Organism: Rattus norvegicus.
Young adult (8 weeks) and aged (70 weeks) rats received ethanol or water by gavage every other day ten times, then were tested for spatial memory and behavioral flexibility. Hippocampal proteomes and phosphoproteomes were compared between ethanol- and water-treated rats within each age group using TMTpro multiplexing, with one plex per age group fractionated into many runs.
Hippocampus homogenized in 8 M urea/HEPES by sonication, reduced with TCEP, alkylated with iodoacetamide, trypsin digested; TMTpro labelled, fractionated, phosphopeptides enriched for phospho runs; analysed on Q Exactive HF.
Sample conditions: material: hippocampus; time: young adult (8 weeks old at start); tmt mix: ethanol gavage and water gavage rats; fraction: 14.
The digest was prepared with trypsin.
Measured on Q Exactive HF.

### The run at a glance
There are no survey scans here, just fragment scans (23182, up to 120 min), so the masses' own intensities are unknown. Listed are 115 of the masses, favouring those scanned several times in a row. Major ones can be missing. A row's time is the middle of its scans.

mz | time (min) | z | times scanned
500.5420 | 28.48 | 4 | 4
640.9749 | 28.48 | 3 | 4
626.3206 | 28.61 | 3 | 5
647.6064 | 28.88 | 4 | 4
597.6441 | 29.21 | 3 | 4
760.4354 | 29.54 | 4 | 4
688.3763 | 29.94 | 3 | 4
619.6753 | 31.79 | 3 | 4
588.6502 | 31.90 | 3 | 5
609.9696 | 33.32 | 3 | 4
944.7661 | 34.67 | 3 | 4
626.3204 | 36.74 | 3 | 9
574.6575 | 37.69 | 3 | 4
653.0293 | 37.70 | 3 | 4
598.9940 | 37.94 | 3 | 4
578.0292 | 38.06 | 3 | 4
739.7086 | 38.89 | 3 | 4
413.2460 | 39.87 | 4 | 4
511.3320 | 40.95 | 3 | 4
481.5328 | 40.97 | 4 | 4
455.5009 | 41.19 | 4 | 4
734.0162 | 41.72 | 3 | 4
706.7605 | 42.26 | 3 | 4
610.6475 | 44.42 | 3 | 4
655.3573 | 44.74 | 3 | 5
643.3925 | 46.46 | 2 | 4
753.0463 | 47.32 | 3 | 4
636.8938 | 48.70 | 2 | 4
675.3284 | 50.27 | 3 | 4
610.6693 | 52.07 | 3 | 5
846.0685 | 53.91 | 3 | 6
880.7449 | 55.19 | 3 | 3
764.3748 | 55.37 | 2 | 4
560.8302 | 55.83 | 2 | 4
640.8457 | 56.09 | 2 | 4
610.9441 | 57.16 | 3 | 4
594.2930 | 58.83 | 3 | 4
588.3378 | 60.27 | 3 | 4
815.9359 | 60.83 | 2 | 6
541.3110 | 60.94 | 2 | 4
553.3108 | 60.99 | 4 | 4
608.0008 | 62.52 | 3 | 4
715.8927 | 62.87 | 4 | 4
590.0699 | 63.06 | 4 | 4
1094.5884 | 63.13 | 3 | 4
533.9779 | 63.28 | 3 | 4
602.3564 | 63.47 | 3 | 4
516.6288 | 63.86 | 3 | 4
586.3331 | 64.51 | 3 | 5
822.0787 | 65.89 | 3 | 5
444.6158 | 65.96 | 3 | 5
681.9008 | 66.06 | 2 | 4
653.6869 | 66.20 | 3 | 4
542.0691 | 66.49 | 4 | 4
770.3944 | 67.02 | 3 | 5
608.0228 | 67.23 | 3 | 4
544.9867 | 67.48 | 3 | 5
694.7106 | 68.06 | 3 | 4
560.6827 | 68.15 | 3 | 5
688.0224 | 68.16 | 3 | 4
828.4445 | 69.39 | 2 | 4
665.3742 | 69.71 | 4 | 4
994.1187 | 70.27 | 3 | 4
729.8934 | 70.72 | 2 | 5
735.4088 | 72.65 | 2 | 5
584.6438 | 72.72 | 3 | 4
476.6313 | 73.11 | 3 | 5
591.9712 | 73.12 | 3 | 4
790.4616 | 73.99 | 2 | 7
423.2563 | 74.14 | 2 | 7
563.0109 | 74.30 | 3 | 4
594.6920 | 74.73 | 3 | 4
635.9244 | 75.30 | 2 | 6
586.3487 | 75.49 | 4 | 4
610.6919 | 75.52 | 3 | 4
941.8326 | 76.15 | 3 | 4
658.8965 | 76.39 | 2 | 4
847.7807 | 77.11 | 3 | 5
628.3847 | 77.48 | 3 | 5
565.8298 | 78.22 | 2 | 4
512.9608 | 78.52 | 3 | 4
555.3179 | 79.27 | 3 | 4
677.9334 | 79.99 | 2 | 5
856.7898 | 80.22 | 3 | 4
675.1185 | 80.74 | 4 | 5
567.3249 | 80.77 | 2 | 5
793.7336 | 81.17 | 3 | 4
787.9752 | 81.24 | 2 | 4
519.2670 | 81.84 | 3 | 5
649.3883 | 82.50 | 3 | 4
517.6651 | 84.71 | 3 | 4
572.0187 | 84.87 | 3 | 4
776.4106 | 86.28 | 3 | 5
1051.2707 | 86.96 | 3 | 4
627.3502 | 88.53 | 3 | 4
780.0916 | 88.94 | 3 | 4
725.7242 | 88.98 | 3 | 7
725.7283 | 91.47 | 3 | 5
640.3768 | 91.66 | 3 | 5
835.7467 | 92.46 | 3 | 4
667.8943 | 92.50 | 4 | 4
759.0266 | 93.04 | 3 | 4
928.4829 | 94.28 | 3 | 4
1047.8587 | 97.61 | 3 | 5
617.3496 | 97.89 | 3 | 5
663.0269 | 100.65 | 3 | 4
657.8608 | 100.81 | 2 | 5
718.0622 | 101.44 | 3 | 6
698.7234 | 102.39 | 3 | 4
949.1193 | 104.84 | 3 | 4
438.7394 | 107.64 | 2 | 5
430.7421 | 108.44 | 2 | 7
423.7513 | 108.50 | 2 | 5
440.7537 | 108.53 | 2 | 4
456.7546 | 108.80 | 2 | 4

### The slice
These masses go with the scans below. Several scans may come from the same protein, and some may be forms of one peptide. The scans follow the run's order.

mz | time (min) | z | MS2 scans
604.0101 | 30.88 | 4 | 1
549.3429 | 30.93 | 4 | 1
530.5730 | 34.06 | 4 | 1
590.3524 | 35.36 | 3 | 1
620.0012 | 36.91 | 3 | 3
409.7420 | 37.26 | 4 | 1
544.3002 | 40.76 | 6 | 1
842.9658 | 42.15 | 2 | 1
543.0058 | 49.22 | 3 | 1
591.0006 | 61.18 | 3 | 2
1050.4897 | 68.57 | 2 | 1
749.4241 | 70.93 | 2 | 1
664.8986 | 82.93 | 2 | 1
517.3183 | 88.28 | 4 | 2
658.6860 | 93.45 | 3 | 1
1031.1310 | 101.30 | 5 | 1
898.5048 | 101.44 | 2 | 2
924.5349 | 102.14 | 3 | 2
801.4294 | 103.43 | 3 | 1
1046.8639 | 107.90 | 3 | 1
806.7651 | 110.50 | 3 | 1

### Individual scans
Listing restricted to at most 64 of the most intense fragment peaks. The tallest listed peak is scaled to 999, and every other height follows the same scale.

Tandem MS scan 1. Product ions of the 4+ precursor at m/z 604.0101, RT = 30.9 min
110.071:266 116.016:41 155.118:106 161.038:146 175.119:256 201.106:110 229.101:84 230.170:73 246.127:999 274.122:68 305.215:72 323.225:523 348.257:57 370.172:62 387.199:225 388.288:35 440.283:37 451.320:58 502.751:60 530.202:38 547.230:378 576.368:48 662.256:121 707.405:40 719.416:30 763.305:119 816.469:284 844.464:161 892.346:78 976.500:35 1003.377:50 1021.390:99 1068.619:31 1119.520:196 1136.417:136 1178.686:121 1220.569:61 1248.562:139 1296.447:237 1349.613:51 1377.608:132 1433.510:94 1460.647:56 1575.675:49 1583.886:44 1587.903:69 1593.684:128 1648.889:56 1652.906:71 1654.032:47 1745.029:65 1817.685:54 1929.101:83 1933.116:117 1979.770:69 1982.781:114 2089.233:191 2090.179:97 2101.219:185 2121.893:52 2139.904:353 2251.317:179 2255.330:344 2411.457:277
Top candidate: [TMTpro]-C[Carbamidomethyl]IPASFHC[Carbamidomethyl]DEETDC[Carbamidomethyl]PDR 0.99
Protein: Basement membrane-specific heparan sulfate proteoglycan core protein (Hspg2, A0A8I6A2S5)
Ion assignments: 110.071 = immonium H, 175.119 = y1, 305.215 = tag ion, 370.172 = y3-NH3, 387.199 = y3, 530.202 = y4-NH3, 547.230 = y4, 662.256 = y5, 763.305 = y6, 892.346 = y7, 1003.377 = y8-H2O, 1021.390 = y8, 1136.417 = y9, 1296.447 = y10, 1433.510 = y11, 1817.685 = y15-H2O

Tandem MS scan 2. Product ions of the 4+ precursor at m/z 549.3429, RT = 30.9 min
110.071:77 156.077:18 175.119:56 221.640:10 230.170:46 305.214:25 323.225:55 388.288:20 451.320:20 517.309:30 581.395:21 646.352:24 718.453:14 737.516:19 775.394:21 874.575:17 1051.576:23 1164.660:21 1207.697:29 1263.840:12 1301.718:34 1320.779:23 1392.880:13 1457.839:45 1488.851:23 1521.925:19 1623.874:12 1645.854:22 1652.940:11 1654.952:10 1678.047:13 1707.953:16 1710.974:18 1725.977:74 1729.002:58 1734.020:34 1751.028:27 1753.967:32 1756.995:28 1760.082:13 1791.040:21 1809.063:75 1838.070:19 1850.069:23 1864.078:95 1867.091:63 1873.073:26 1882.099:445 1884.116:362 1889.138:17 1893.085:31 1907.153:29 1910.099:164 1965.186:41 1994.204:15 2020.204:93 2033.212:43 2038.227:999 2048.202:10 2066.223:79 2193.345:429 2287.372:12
Top candidate: [TMTpro]-K[TMTpro]HLK[TMTpro]EETQLR 0.90
Protein: Protein RUFY3 (Rufy3, Q5FVJ0)
Ion assignments: 110.071 = immonium H, 175.119 = y1, 305.214 = tag ion, 517.309 = y4, 646.352 = y5, 737.516 = b1, 775.394 = y6, 874.575 = b2, 1207.697 = y7, 1320.779 = y8, 1457.839 = y9, 1678.047 = b6, 1889.138 = b8-H2O, 1907.153 = b8

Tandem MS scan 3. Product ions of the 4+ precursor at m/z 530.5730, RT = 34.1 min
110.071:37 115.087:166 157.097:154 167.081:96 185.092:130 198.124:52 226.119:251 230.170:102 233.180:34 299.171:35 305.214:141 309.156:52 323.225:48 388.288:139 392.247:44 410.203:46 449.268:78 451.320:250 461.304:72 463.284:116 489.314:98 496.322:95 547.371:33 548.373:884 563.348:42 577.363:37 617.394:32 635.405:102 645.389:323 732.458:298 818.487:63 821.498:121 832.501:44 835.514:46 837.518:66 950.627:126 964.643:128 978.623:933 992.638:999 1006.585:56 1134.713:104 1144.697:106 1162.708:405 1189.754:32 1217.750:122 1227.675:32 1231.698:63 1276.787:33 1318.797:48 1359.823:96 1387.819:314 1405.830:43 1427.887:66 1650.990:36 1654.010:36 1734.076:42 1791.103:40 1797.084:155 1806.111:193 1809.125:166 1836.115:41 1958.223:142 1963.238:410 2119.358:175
Top candidate: [TMTpro]-GSPK[TMTpro]PSPQPSPK[TMTpro] 0.98
Protein: Leiomodin-1 (Lmod1, A0A0G2K0D3)
Ion assignments: 305.214 = tag ion, 410.203 = internal PSPQ, 449.268 = b2, 451.320 = y1, 548.373 = y2, 617.394 = y3-H2O, 635.405 = y3, 732.458 = y4, 950.627 = a4, 978.623 = b4, 1134.713 = a6, 1144.697 = b6-H2O, 1162.708 = b6, 1359.823 = a8, 1387.819 = b8

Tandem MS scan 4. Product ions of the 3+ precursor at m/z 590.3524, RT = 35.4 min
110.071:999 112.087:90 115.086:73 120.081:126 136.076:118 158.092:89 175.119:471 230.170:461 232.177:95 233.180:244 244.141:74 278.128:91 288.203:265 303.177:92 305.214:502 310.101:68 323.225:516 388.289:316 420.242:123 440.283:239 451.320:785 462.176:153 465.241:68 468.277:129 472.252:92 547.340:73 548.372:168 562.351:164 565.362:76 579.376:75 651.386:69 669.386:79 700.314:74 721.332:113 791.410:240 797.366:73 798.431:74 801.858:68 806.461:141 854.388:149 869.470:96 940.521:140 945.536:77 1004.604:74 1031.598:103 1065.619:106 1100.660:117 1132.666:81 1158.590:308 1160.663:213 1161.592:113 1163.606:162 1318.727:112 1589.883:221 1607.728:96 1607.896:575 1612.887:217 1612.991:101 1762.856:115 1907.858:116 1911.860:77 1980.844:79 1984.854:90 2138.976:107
Top candidate: [TMTpro]-YK[TMTpro]AMESK[TMTpro] 0.55; alternatively [TMTpro]-YK[TMTpro]AEMSK[TMTpro] 0.05
Protein: Kinesin-like protein KIF3C (Kif3c, O55165), if the peptide is right
Ion assignments for the first candidate: 136.076 = immonium Y, 305.214 = tag ion, 440.283 = a1, 451.320 = y1, 468.277 = b1, 651.386 = y6 2+, 798.431 = y4, 869.470 = y5, 1318.727 = b6

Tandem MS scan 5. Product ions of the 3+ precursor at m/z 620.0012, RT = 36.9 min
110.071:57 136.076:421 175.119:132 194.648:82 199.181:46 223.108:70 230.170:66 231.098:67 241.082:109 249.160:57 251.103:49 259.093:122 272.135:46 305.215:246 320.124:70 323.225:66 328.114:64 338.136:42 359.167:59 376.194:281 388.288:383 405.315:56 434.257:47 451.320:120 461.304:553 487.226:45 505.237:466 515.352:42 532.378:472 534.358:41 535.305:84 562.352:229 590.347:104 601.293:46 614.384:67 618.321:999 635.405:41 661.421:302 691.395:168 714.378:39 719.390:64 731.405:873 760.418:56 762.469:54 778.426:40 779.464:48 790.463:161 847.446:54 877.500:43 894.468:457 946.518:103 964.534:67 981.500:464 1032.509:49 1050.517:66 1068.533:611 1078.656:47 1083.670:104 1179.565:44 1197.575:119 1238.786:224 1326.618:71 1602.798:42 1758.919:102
Top candidate: VK[TMTpro]EESSYLLESNR 0.99
Protein: Protein RUFY3 (Rufy3, Q5FVJ0)
Ion assignments: 136.076 = immonium Y, 175.119 = y1, 223.108 = internal SY-CO, 231.098 = internal EE-CO, 241.082 = internal EE-H2O, 251.103 = internal SY, 259.093 = internal EE, 272.135 = y2-NH3, 305.215 = tag ion, 320.124 = internal SSY-H2O, 338.136 = internal SSY, 359.167 = y3-NH3, 376.194 = y3, 487.226 = y4-H2O, 505.237 = y4, 515.352 = b2-NH3, 532.378 = b2, 534.358 = internal K[TMTpro]E-CO, 562.352 = internal K[TMTpro]E, 601.293 = y5-NH3, 618.321 = y5, 661.421 = b3, 691.395 = internal K[TMTpro]EE, 714.378 = y6-NH3, 731.405 = y6, 762.469 = a4, 778.426 = internal K[TMTpro]EES, 790.463 = b4, 877.500 = b5, 894.468 = y7, 946.518 = b6-H2O, 964.534 = b6, 981.500 = y8, 1050.517 = y9-H2O, 1068.533 = y9, 1179.565 = y10-H2O, 1197.575 = y10, 1326.618 = y11, 1758.919 = y12

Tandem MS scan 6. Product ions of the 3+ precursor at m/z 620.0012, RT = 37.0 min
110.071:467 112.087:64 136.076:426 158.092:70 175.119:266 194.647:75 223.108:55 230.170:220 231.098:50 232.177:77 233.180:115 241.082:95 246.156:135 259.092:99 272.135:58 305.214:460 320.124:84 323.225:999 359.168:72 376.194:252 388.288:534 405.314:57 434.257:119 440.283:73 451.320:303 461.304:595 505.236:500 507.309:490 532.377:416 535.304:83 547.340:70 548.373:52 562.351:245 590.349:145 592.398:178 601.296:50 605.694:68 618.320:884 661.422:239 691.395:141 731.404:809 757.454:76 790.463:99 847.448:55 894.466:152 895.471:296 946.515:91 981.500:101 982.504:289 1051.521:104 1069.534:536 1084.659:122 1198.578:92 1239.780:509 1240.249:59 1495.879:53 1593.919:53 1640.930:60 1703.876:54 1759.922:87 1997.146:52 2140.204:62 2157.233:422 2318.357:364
The same precursor as scan 5 and at about the same time. The peaks in common include scan 5's b4, y1, y3, y4, y5, y6, y7 and y8.
Top candidate: VK[TMTpro]EESSYLLESNR 0.99
Protein: Protein RUFY3 (Rufy3, Q5FVJ0)
Ion assignments: 112.087 = immonium R-NH3, 136.076 = immonium Y, 158.092 = y1-NH3, 175.119 = y1, 272.135 = y2-NH3, 305.214 = tag ion, 359.168 = y3-NH3, 376.194 = y3, 505.236 = y4, 532.377 = b2, 601.296 = y5-NH3, 618.320 = y5, 661.422 = b3, 691.395 = internal K[TMTpro]EE, 731.404 = y6, 790.463 = b4, 894.466 = y7, 946.515 = b6-H2O, 981.500 = y8

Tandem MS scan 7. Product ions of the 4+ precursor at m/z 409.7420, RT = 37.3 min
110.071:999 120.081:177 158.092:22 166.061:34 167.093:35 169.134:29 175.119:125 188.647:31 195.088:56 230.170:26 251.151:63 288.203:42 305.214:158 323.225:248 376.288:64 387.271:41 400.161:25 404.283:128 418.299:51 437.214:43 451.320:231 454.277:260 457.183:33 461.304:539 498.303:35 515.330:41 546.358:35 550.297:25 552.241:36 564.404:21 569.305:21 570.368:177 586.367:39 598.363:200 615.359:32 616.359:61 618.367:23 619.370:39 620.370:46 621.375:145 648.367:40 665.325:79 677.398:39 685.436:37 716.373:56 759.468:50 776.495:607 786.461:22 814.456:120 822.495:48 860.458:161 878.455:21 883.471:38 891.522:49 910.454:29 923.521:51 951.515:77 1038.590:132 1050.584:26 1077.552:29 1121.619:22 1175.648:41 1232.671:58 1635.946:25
Top candidate: [TMTpro]-LQMHHVAQVLR 0.99
Protein: Transient receptor potential cation channel subfamily M member 2 (Trpm2, E9PTA2)
Ion assignments: 110.071 = immonium H, 158.092 = y1-NH3, 175.119 = y1, 288.203 = y2, 305.214 = tag ion, 387.271 = y3, 418.299 = b1, 498.303 = y4-NH3, 515.330 = y4, 546.358 = b2, 586.367 = y5, 677.398 = b3, 685.436 = y6, 786.461 = a4, 814.456 = b4, 822.495 = y7, 923.521 = a5, 951.515 = b5, 1050.584 = b6, 1121.619 = b7, 1635.946 = prec

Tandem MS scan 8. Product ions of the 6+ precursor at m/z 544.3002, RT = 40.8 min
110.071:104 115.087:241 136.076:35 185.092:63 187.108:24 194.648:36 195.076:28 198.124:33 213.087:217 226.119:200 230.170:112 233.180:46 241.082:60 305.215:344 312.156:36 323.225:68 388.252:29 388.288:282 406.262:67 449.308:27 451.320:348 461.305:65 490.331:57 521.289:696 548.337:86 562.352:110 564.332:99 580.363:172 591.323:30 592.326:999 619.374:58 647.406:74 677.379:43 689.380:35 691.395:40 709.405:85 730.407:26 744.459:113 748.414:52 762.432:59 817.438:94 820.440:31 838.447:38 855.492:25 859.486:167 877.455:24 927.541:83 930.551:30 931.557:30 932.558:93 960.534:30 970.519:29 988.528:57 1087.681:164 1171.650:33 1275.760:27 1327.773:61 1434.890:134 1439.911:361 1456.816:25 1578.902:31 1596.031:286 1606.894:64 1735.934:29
Top candidate: [TMTpro]-TDAPQPDVK[TMTpro]DEEGK[TMTpro]EEEK[TMTpro] 0.99
Protein: Calnexin (Canx, P35565)
Ion assignments: 185.092 = internal PD-CO, 198.124 = internal PQ-CO, 213.087 = internal PD, 226.119 = internal PQ, 305.215 = tag ion, 312.156 = internal PDV, 406.262 = b1, 451.320 = y1, 490.331 = internal GK[TMTpro], 521.289 = b2, 548.337 = internal K[TMTpro]D, 562.352 = y2-H2O, 564.332 = a3, 580.363 = y2, 592.326 = b3, 619.374 = internal EGK[TMTpro], 647.406 = internal DVK[TMTpro], 677.379 = internal K[TMTpro]DE, 689.380 = b4, 691.395 = y3-H2O, 709.405 = y3, 744.459 = internal PDVK[TMTpro], 748.414 = internal EEGK[TMTpro], 762.432 = internal DVK[TMTpro]D, 817.438 = b5, 820.440 = y4-H2O, 838.447 = y4, 859.486 = internal PDVK[TMTpro]D, 988.528 = internal PDVK[TMTpro]DE, 1327.773 = y6, 1456.816 = y7

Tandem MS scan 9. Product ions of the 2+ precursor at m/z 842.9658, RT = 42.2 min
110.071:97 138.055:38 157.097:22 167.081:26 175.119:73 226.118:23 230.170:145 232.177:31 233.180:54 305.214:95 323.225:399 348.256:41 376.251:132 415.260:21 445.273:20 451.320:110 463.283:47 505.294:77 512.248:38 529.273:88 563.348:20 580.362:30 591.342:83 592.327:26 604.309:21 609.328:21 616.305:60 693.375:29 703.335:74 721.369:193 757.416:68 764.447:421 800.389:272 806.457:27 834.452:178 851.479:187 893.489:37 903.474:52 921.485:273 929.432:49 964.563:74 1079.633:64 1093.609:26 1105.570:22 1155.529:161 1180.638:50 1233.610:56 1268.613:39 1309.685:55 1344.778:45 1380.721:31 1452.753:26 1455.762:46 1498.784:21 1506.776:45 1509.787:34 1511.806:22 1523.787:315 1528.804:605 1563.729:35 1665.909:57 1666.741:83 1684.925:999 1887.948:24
Top candidate: [TMTpro]-AESELSPSEK[TMTpro] 0.99
Protein: Short transient receptor potential channel 4 (Trpc4, O35119)
Ion assignments: 305.214 = tag ion, 348.256 = a1, 376.251 = b1, 451.320 = y1, 505.294 = b2, 580.362 = y2, 592.327 = b3, 693.375 = a4, 721.369 = b4, 764.447 = y4, 806.457 = a5, 834.452 = b5, 851.479 = y5, 893.489 = a6, 903.474 = b6-H2O, 921.485 = b6, 964.563 = y6, 1093.609 = y7, 1105.570 = b8, 1180.638 = y8, 1309.685 = y9, 1684.925 = prec

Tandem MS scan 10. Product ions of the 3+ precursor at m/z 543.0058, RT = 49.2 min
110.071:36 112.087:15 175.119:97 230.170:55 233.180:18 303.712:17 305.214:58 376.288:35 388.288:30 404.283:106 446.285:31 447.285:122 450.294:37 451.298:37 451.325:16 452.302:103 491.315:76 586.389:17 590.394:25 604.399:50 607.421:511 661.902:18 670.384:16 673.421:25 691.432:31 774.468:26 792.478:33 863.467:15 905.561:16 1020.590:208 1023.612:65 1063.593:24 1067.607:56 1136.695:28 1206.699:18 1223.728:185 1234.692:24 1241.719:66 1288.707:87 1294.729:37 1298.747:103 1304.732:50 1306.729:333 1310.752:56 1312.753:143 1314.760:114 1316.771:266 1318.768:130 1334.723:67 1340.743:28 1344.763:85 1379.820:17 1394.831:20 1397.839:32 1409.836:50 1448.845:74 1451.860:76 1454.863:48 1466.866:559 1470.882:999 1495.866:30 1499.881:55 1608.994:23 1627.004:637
Top candidate: [TMTpro]-VSISTLN[Deamidated]K[TMTpro]R 0.99
Protein: Neuronal growth regulator 1 (Negr1, Q9Z0J8)
Ion assignments: 112.087 = immonium R-NH3, 175.119 = y1, 305.214 = tag ion, 376.288 = a1, 404.283 = b1, 491.315 = b2, 586.389 = b3-H2O, 590.394 = y2-NH3, 604.399 = b3, 607.421 = y2, 673.421 = b4-H2O, 691.432 = b4, 774.468 = b5-H2O, 792.478 = b5, 905.561 = b6, 1020.590 = b7, 1023.612 = y6, 1136.695 = y7, 1206.699 = y8-NH3, 1223.728 = y8, 1627.004 = prec

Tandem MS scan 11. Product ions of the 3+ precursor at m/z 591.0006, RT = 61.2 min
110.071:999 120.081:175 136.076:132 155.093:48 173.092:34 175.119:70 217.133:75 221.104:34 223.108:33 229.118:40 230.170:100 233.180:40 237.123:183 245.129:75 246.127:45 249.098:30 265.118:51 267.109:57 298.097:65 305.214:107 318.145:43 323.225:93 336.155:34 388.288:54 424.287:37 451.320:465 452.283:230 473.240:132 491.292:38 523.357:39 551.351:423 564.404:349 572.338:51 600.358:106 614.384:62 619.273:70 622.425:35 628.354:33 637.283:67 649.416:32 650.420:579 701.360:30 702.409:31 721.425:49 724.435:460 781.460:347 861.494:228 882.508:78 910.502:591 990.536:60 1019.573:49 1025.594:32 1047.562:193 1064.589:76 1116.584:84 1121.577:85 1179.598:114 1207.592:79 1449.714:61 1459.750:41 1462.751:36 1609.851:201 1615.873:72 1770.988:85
Top candidate: [TMTpro]-FVVMEHC[Carbamidomethyl]LK[TMTpro] 0.99
Protein: Protein RUFY3 (Rufy3, Q5FVJ0)
Ion assignments: 110.071 = immonium H, 120.081 = immonium F, 249.098 = internal EH-H2O, 267.109 = internal EH, 298.097 = internal HC[Carbamidomethyl], 305.214 = tag ion, 424.287 = a1, 451.320 = y1, 452.283 = b1, 523.357 = a2, 551.351 = b2, 564.404 = y2, 622.425 = a3, 650.420 = b3, 724.435 = y3, 781.460 = b4, 861.494 = y4, 882.508 = a5, 910.502 = b5, 990.536 = y5, 1019.573 = a6, 1047.562 = b6, 1121.577 = y6, 1179.598 = a7, 1207.592 = b7, 1770.988 = prec

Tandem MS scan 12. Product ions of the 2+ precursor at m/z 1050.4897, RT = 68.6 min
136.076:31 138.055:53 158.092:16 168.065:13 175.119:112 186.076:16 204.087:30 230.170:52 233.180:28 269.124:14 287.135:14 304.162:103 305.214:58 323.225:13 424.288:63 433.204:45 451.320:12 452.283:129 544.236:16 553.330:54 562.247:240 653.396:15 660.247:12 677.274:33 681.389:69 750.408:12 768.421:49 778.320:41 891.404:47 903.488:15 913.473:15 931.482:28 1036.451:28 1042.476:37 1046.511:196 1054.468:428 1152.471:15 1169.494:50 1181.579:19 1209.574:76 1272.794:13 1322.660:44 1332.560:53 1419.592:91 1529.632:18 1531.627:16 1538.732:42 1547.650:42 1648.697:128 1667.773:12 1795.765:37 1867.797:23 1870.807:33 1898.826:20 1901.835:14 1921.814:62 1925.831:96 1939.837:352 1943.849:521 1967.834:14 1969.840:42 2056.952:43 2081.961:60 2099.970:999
Top candidate: [TMTpro]-FTQSYDYLTDEEER 0.99
Protein: RUN domain-containing protein 3A (Rundc3a, A6HJI8)
Ion assignments: 136.076 = immonium Y, 158.092 = y1-NH3, 175.119 = y1, 287.135 = y2-NH3, 304.162 = y2, 305.214 = tag ion, 424.288 = a1, 433.204 = y3, 452.283 = b1, 544.236 = y4-H2O, 553.330 = b2, 562.247 = y4, 653.396 = a3, 660.247 = y5-NH3, 677.274 = y5, 681.389 = b3, 750.408 = b4-H2O, 768.421 = b4, 778.320 = y6, 891.404 = y7, 903.488 = a5, 913.473 = b5-H2O, 931.482 = b5, 1036.451 = y8-H2O, 1046.511 = b6, 1054.468 = y8, 1152.471 = y9-NH3, 1169.494 = y9, 1181.579 = a7, 1209.574 = b7, 1322.660 = b8, 1332.560 = y10, 1419.592 = y11, 1529.632 = y12-H2O, 1538.732 = b10, 1547.650 = y12, 1648.697 = y13, 1667.773 = b11, 2099.970 = prec

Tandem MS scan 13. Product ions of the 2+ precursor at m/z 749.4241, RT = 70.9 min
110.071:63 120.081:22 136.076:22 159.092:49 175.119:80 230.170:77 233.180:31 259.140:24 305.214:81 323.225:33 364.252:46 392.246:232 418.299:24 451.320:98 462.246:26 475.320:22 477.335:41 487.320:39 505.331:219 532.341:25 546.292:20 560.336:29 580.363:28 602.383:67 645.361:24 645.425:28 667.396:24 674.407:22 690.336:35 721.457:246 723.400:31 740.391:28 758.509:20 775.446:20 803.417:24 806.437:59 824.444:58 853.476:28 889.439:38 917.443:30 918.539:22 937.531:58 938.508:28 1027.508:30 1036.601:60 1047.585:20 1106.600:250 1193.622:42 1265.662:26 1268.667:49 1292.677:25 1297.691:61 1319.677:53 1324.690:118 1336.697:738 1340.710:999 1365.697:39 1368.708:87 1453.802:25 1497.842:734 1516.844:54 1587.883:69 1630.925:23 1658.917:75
Top candidate: [TMTpro]-SPAYTLVWTR 0.99
Protein: Basement membrane-specific heparan sulfate proteoglycan core protein (Hspg2, A0A8I6A2S5)
Ion assignments: 136.076 = immonium Y, 159.092 = immonium W, 175.119 = y1, 259.140 = y2-NH3, 305.214 = tag ion, 364.252 = a1, 392.246 = b1, 462.246 = y3, 532.341 = a3, 560.336 = b3, 723.400 = b4, 775.446 = y6, 806.437 = b5-H2O, 824.444 = b5, 937.531 = b6, 938.508 = y7, 1036.601 = b7, 1106.600 = y9, 1497.842 = prec

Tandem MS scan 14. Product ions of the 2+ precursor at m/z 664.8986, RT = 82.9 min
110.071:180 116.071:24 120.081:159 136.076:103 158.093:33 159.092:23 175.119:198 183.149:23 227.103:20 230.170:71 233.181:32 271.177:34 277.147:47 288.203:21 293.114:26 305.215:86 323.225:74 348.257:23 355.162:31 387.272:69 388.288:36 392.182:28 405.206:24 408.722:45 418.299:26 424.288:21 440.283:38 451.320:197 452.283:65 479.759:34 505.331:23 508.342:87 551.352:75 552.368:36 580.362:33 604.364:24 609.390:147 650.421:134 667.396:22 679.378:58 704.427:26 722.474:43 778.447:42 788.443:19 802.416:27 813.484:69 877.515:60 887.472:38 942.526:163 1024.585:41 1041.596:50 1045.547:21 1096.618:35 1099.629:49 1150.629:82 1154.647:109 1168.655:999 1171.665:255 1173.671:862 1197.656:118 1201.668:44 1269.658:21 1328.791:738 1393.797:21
Top candidate: [TMTpro]-FVVYEVLR 0.99
Protein: UDP-N-acetylglucosamine pyrophosphorylase 1 (Uap1, D3ZF39)
Ion assignments: 120.081 = immonium F, 136.076 = immonium Y, 158.093 = y1-NH3, 175.119 = y1, 271.177 = y2-NH3, 288.203 = y2, 305.215 = tag ion, 387.272 = y3, 392.182 = internal VYE, 424.288 = a1, 452.283 = b1, 551.352 = b2, 650.421 = b3, 679.378 = y5, 778.447 = y6, 813.484 = b4, 877.515 = y7, 942.526 = b5, 1041.596 = b6, 1328.791 = prec

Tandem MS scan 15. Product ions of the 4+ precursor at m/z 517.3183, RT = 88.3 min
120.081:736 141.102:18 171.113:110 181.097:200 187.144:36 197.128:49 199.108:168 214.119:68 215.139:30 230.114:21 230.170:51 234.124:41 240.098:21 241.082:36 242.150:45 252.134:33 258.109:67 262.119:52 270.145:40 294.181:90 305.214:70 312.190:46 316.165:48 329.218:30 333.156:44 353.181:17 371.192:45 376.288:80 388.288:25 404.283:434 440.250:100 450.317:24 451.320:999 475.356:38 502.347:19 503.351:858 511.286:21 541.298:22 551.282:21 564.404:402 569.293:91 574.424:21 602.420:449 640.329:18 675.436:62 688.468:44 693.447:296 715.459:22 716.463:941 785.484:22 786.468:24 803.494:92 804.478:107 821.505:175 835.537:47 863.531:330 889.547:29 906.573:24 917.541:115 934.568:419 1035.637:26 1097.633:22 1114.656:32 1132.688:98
Top candidate: [TMTpro]-VVVNFAPTIQEIK[TMTpro] 0.99
Protein: Neuronal growth regulator 1 (Negr1, Q9Z0J8)
Ion assignments: 120.081 = immonium F, 171.113 = internal PT-CO, 181.097 = internal PT-H2O, 187.144 = internal TI-CO, 197.128 = internal TI-H2O, 199.108 = internal PT, 214.119 = internal VN, 215.139 = internal TI, 230.114 = internal QE-CO, 234.124 = internal NF-CO, 240.098 = internal QE-H2O, 242.150 = internal IQ, 252.134 = internal APT-H2O, 258.109 = internal QE, 262.119 = internal NF, 270.145 = internal APT, 294.181 = internal PTI-H2O, 305.214 = tag ion, 312.190 = internal PTI, 316.165 = internal FAP, 333.156 = internal NFA, 353.181 = internal IQE-H2O, 371.192 = internal IQE, 376.288 = a1, 404.283 = b1, 440.250 = internal PTIQ, 451.320 = y1, 475.356 = a2, 503.351 = b2, 564.404 = y2, 569.293 = internal PTIQE, 574.424 = a3, 602.420 = b3, 675.436 = y3-H2O, 688.468 = a4, 693.447 = y3, 716.463 = b4, 803.494 = y4-H2O, 804.478 = y4-NH3, 821.505 = y4, 835.537 = a5, 863.531 = b5, 906.573 = a6, 917.541 = b6-NH3, 934.568 = b6, 1035.637 = y6, 1114.656 = b8-H2O

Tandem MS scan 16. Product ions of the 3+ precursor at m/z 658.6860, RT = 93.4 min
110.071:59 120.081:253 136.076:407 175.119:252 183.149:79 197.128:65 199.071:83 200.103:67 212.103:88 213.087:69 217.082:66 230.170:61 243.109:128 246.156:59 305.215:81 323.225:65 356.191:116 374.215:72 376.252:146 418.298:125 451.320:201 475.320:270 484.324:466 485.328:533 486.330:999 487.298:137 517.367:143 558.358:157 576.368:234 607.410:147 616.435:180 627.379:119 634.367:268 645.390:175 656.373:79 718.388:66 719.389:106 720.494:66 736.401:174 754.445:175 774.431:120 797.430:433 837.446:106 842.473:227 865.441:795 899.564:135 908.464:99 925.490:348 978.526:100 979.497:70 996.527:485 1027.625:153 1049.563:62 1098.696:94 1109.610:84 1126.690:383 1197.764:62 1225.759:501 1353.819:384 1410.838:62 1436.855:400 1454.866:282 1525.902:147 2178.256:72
Top candidate: [TMTpro]-AVTC[Carbamidomethyl]EIAQYFLQAR 0.99
Protein: Tapasin-related protein (Tapbpl, A6ILT2)
Ion assignments: 120.081 = immonium F, 136.076 = immonium Y, 175.119 = y1, 246.156 = y2, 305.215 = tag ion, 374.215 = y3, 376.252 = b1, 475.320 = b2, 487.298 = y4, 558.358 = b3-H2O, 576.368 = b3, 634.367 = y5, 718.388 = b4-H2O, 736.401 = b4, 797.430 = y6, 837.446 = a5, 865.441 = b5, 908.464 = y7-NH3, 925.490 = y7, 978.526 = b6, 979.497 = y8-NH3, 996.527 = y8, 1049.563 = b7, 1109.610 = y9

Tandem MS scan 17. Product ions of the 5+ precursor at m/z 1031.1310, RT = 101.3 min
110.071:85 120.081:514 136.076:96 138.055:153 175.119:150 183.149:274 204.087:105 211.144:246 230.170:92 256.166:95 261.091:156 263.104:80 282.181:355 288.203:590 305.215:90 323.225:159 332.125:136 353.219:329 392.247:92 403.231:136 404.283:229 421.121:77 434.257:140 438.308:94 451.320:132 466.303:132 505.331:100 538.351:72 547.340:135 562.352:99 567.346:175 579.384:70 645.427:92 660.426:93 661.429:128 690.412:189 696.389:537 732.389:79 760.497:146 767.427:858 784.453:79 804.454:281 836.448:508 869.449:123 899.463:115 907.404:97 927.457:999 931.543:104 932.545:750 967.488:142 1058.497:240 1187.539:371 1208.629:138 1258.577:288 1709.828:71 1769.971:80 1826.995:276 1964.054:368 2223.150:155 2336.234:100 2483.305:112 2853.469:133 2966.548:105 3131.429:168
Top candidate: no confident match

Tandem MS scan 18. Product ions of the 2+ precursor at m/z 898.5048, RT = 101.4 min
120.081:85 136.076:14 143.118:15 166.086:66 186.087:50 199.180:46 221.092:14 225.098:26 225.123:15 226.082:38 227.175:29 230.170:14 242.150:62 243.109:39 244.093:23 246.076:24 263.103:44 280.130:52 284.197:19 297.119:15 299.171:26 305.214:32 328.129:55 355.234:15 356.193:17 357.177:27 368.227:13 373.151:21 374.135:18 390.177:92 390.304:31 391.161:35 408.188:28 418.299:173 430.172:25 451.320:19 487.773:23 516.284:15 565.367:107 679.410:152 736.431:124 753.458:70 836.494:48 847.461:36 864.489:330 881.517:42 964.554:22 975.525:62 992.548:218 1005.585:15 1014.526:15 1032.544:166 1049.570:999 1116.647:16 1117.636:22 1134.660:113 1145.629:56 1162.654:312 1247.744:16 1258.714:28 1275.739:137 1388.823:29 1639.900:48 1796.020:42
Top candidate: [TMTpro]-LFNGQQGIIIQNF 0.99
Protein: Neuronal growth regulator 1 (Negr1, Q9Z0J8)
Ion assignments: 120.081 = immonium F, 166.086 = y1, 186.087 = internal GQ, 199.180 = internal II-CO, 227.175 = internal II, 242.150 = internal IQ, 243.109 = internal QN, 263.103 = y2-NH3, 280.130 = y2, 284.197 = internal GII, 299.171 = internal QGI, 305.214 = tag ion, 355.234 = internal IIQ, 356.193 = internal IQN, 390.177 = y3-H2O, 390.304 = a1, 391.161 = y3-NH3, 408.188 = y3, 418.299 = b1, 565.367 = b2, 679.410 = b3, 736.431 = b4, 836.494 = a5, 847.461 = b5-NH3, 864.489 = b5, 964.554 = a6, 975.525 = b6-NH3, 992.548 = b6, 1032.544 = b7-NH3, 1049.570 = b7, 1134.660 = a8, 1145.629 = b8-NH3, 1162.654 = b8, 1247.744 = a9, 1258.714 = b9-NH3, 1275.739 = b9, 1388.823 = b10

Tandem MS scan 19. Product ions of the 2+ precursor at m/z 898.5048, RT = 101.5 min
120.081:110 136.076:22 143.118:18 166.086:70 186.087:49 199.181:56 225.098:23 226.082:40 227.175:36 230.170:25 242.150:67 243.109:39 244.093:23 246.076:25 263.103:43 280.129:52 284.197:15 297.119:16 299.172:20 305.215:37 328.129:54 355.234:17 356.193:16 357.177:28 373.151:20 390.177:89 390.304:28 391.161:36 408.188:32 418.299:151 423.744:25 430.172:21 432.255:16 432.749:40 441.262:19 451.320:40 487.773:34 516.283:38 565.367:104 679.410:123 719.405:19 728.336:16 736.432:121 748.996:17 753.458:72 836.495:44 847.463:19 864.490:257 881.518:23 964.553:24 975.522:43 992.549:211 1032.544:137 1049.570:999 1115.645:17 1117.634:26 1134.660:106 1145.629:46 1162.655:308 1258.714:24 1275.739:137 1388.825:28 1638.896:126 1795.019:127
Same precursor as scan 18 and at about the same time. Recurring here: scan 18's b6, b7, b8, b9, b10, y1, y2 and y3.
Top candidate: [TMTpro]-LFNGQQGIIIQNF 0.99
Protein: Neuronal growth regulator 1 (Negr1, Q9Z0J8)
Ion assignments: 120.081 = immonium F, 166.086 = y1, 186.087 = internal GQ, 199.181 = internal II-CO, 227.175 = internal II, 242.150 = internal IQ, 243.109 = internal QN, 263.103 = y2-NH3, 280.129 = y2, 284.197 = internal GII, 299.172 = internal QGI, 305.215 = tag ion, 355.234 = internal IIQ, 356.193 = internal IQN, 390.177 = y3-H2O, 390.304 = a1, 391.161 = y3-NH3, 408.188 = y3, 418.299 = b1, 565.367 = b2, 679.410 = b3, 719.405 = b4-NH3, 736.432 = b4, 836.495 = a5, 847.463 = b5-NH3, 864.490 = b5, 964.553 = a6, 975.522 = b6-NH3, 992.549 = b6, 1032.544 = b7-NH3, 1049.570 = b7, 1134.660 = a8, 1145.629 = b8-NH3, 1162.655 = b8, 1258.714 = b9-NH3, 1275.739 = b9, 1388.825 = b10

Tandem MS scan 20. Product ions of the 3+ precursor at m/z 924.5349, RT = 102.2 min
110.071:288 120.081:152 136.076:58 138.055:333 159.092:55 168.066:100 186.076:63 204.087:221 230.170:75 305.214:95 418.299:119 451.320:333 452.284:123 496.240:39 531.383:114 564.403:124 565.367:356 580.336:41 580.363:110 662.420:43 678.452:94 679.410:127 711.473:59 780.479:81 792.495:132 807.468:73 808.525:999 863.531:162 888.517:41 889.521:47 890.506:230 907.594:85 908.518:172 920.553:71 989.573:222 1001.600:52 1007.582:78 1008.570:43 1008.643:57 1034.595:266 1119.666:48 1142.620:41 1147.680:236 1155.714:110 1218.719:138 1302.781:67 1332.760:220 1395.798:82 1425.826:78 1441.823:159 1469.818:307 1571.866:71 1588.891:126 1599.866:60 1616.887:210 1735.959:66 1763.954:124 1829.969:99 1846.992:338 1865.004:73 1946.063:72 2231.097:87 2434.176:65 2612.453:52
Top candidate: [TMTpro]-LLFNAGNIANHFFTVPFLK[TMTpro] 0.99
Protein: UDP-N-acetylglucosamine pyrophosphorylase 1 (Uap1, D3ZF39)
Ion assignments: 110.071 = immonium H, 120.081 = immonium F, 305.214 = tag ion, 418.299 = b1, 451.320 = y1, 531.383 = b2, 564.403 = y2, 678.452 = b3, 711.473 = y3, 792.495 = b4, 808.525 = y4, 863.531 = b5, 907.594 = y5, 920.553 = b6, 1008.643 = y6, 1034.595 = b7, 1147.680 = b8, 1155.714 = y7, 1218.719 = b9, 1302.781 = y8, 1332.760 = b10, 1441.823 = a11, 1469.818 = b11, 1588.891 = a12, 1599.866 = b12-NH3, 1616.887 = b12, 1735.959 = a13, 1763.954 = b13, 1846.992 = b14-H2O, 1865.004 = b14, 1946.063 = b15-H2O

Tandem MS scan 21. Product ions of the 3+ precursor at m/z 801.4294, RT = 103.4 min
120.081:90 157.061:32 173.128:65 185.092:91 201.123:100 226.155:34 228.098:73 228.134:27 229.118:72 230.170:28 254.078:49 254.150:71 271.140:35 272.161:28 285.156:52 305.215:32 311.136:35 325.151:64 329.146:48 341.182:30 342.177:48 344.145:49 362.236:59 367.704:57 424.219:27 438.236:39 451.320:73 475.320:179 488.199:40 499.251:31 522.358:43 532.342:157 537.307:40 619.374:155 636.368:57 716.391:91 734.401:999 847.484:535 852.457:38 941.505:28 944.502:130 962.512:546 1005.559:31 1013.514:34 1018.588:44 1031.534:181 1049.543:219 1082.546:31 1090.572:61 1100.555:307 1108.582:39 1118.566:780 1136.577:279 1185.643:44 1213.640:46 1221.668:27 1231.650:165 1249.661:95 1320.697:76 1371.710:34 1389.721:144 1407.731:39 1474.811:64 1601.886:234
Top candidate: unassigned

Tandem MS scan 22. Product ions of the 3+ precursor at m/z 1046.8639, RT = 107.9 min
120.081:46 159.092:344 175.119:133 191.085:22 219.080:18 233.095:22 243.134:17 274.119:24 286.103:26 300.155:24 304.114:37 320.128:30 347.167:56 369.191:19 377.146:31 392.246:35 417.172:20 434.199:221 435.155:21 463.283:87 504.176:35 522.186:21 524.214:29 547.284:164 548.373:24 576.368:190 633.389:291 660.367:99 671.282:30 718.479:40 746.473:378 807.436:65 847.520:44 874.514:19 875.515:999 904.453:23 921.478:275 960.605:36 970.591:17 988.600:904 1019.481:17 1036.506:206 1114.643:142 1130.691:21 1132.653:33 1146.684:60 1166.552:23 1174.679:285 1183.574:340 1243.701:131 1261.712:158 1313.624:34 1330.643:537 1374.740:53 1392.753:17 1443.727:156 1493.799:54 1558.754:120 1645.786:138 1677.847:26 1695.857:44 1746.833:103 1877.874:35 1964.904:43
Top candidate: [TMTpro]-SAIGLELWSMTSDIFFDNFIISGDR 0.99
Protein: Calnexin (Canx, P35565)
Ion assignments: 120.081 = immonium F, 159.092 = immonium W, 175.119 = y1, 191.085 = internal SM-CO, 219.080 = internal SM, 233.095 = internal MT, 243.134 = internal LE, 274.119 = internal WS, 286.103 = internal TSD-H2O, 300.155 = internal GLE, 304.114 = internal TSD, 320.128 = internal SMT, 347.167 = y3, 377.146 = internal FDN, 392.246 = b1, 417.172 = y4-NH3, 434.199 = y4, 435.155 = internal MTSD, 463.283 = b2, 524.214 = internal FFDN, 547.284 = y5, 548.373 = a3, 576.368 = b3, 633.389 = b4, 660.367 = y6, 718.479 = a5, 746.473 = b5, 807.436 = y7, 847.520 = a6, 875.515 = b6, 904.453 = y8-NH3, 921.478 = y8, 960.605 = a7, 970.591 = b7-H2O, 988.600 = b7, 1019.481 = y9-NH3, 1036.506 = y9, 1146.684 = a8, 1166.552 = y10-NH3, 1174.679 = b8, 1183.574 = y10, 1243.701 = b9-H2O, 1261.712 = b9, 1313.624 = y11-NH3, 1330.643 = y11, 1374.740 = b10-H2O, 1392.753 = b10, 1443.727 = y12, 1493.799 = b11, 1558.754 = y13, 1645.786 = y14, 1677.847 = b13-H2O, 1695.857 = b13, 1746.833 = y15, 1877.874 = y16, 1964.904 = y17

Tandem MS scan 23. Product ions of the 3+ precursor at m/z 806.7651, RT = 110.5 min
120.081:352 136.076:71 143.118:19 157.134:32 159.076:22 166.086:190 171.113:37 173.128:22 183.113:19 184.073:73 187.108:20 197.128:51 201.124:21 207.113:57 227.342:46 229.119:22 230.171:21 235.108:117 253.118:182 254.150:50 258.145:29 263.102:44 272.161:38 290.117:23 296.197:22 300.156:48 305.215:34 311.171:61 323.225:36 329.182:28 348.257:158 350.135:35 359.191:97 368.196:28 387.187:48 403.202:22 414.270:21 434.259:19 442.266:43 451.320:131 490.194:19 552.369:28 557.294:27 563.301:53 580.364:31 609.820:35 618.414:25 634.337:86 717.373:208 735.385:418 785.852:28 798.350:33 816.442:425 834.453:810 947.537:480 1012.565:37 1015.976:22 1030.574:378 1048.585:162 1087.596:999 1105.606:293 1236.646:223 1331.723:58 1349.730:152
Top candidate: [TMTpro]-EEATVLTGMLIGLSAIDFSF 0.99
Protein: RUN domain-containing protein 3A (Rundc3a, A6HJI8)
Ion assignments: 120.081 = immonium F, 143.118 = internal IG-CO, 159.076 = internal TG, 166.086 = y1, 171.113 = internal IG, 173.128 = internal TV-CO, 183.113 = internal TV-H2O, 201.124 = internal TV, 229.119 = internal ID, 235.108 = y2-H2O, 253.118 = y2, 254.150 = internal ATV-H2O, 258.145 = internal GLS, 263.102 = internal DF, 272.161 = internal ATV, 290.117 = internal TGM, 300.156 = internal AID, 305.215 = tag ion, 329.182 = internal GLSA, 350.135 = internal DFS, 387.187 = internal SAID, 403.202 = internal LTGM, 434.259 = b1, 563.301 = b2, 634.337 = b3, 717.373 = b4-H2O, 735.385 = b4, 816.442 = b5-H2O, 834.453 = b5, 947.537 = b6, 1030.574 = b7-H2O, 1048.585 = b7, 1087.596 = b8-H2O, 1105.606 = b8, 1236.646 = b9, 1331.723 = b10-H2O, 1349.730 = b10

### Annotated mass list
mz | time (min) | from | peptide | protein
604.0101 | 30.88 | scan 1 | [TMTpro]-C[Carbamidomethyl]IPASFHC[Carbamidomethyl]DEETDC[Carbamidomethyl]PDR | Hspg2
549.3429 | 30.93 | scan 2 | [TMTpro]-K[TMTpro]HLK[TMTpro]EETQLR | Rufy3
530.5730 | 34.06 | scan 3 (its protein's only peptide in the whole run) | [TMTpro]-GSPK[TMTpro]PSPQPSPK[TMTpro] | Lmod1 (rests on one peptide)
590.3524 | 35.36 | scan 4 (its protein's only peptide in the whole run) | [TMTpro]-YK[TMTpro]AMESK[TMTpro] (uncertain) | Kif3c, if the peptide is right (rests on one peptide)
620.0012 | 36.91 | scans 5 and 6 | VK[TMTpro]EESSYLLESNR | Rufy3
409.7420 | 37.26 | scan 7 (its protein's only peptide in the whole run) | [TMTpro]-LQMHHVAQVLR | Trpm2 (rests on one peptide)
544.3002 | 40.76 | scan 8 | [TMTpro]-TDAPQPDVK[TMTpro]DEEGK[TMTpro]EEEK[TMTpro] | Canx
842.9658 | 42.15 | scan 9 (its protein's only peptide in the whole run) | [TMTpro]-AESELSPSEK[TMTpro] | Trpc4 (rests on one peptide)
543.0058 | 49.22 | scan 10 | [TMTpro]-VSISTLN[Deamidated]K[TMTpro]R | Negr1
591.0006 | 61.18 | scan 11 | [TMTpro]-FVVMEHC[Carbamidomethyl]LK[TMTpro] | Rufy3
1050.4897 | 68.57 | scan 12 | [TMTpro]-FTQSYDYLTDEEER | Rundc3a
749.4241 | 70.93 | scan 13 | [TMTpro]-SPAYTLVWTR | Hspg2
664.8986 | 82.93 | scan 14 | [TMTpro]-FVVYEVLR | Uap1
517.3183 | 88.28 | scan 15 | [TMTpro]-VVVNFAPTIQEIK[TMTpro] | Negr1
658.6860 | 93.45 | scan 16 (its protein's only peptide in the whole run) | [TMTpro]-AVTC[Carbamidomethyl]EIAQYFLQAR | Tapbpl (rests on one peptide)
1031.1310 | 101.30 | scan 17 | unknown | -
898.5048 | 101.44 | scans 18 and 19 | [TMTpro]-LFNGQQGIIIQNF | Negr1
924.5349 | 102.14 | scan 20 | [TMTpro]-LLFNAGNIANHFFTVPFLK[TMTpro] | Uap1
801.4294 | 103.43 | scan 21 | unknown | -
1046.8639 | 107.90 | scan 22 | [TMTpro]-SAIGLELWSMTSDIFFDNFIISGDR | Canx
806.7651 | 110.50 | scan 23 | [TMTpro]-EEATVLTGMLIGLSAIDFSF | Rundc3a

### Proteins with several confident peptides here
- Scans 1 and 13: 2 peptides of Basement membrane-specific heparan sulfate proteoglycan core protein (Hspg2, A0A8I6A2S5). These scans cover residues 397-413 and 1814-1823 of its 4402 residues.
- Scans 2, 5, 6 and 11: 3 peptides of Protein RUFY3 (Rufy3, Q5FVJ0). These scans cover residues 105-113, 316-328 and 347-356 of its 469 residues.
- Scans 8 and 22: 2 peptides of Calnexin (Canx, P35565). These scans cover residues 421-445 and 518-535 of its 591 residues.
- Scans 10, 15, 18 and 19: 3 peptides of Neuronal growth regulator 1 (Negr1, Q9Z0J8). These scans cover residues 85-93, 213-225 and 258-270 of its 348 residues.
- Scans 12 and 23: 2 peptides of RUN domain-containing protein 3A (Rundc3a, A6HJI8). These scans cover residues 165-184 and 207-220 of its 446 residues.
- Scans 14 and 20: 2 peptides of UDP-N-acetylglucosamine pyrophosphorylase 1 (Uap1, D3ZF39). These scans cover residues 321-339 and 392-399 of its 522 residues.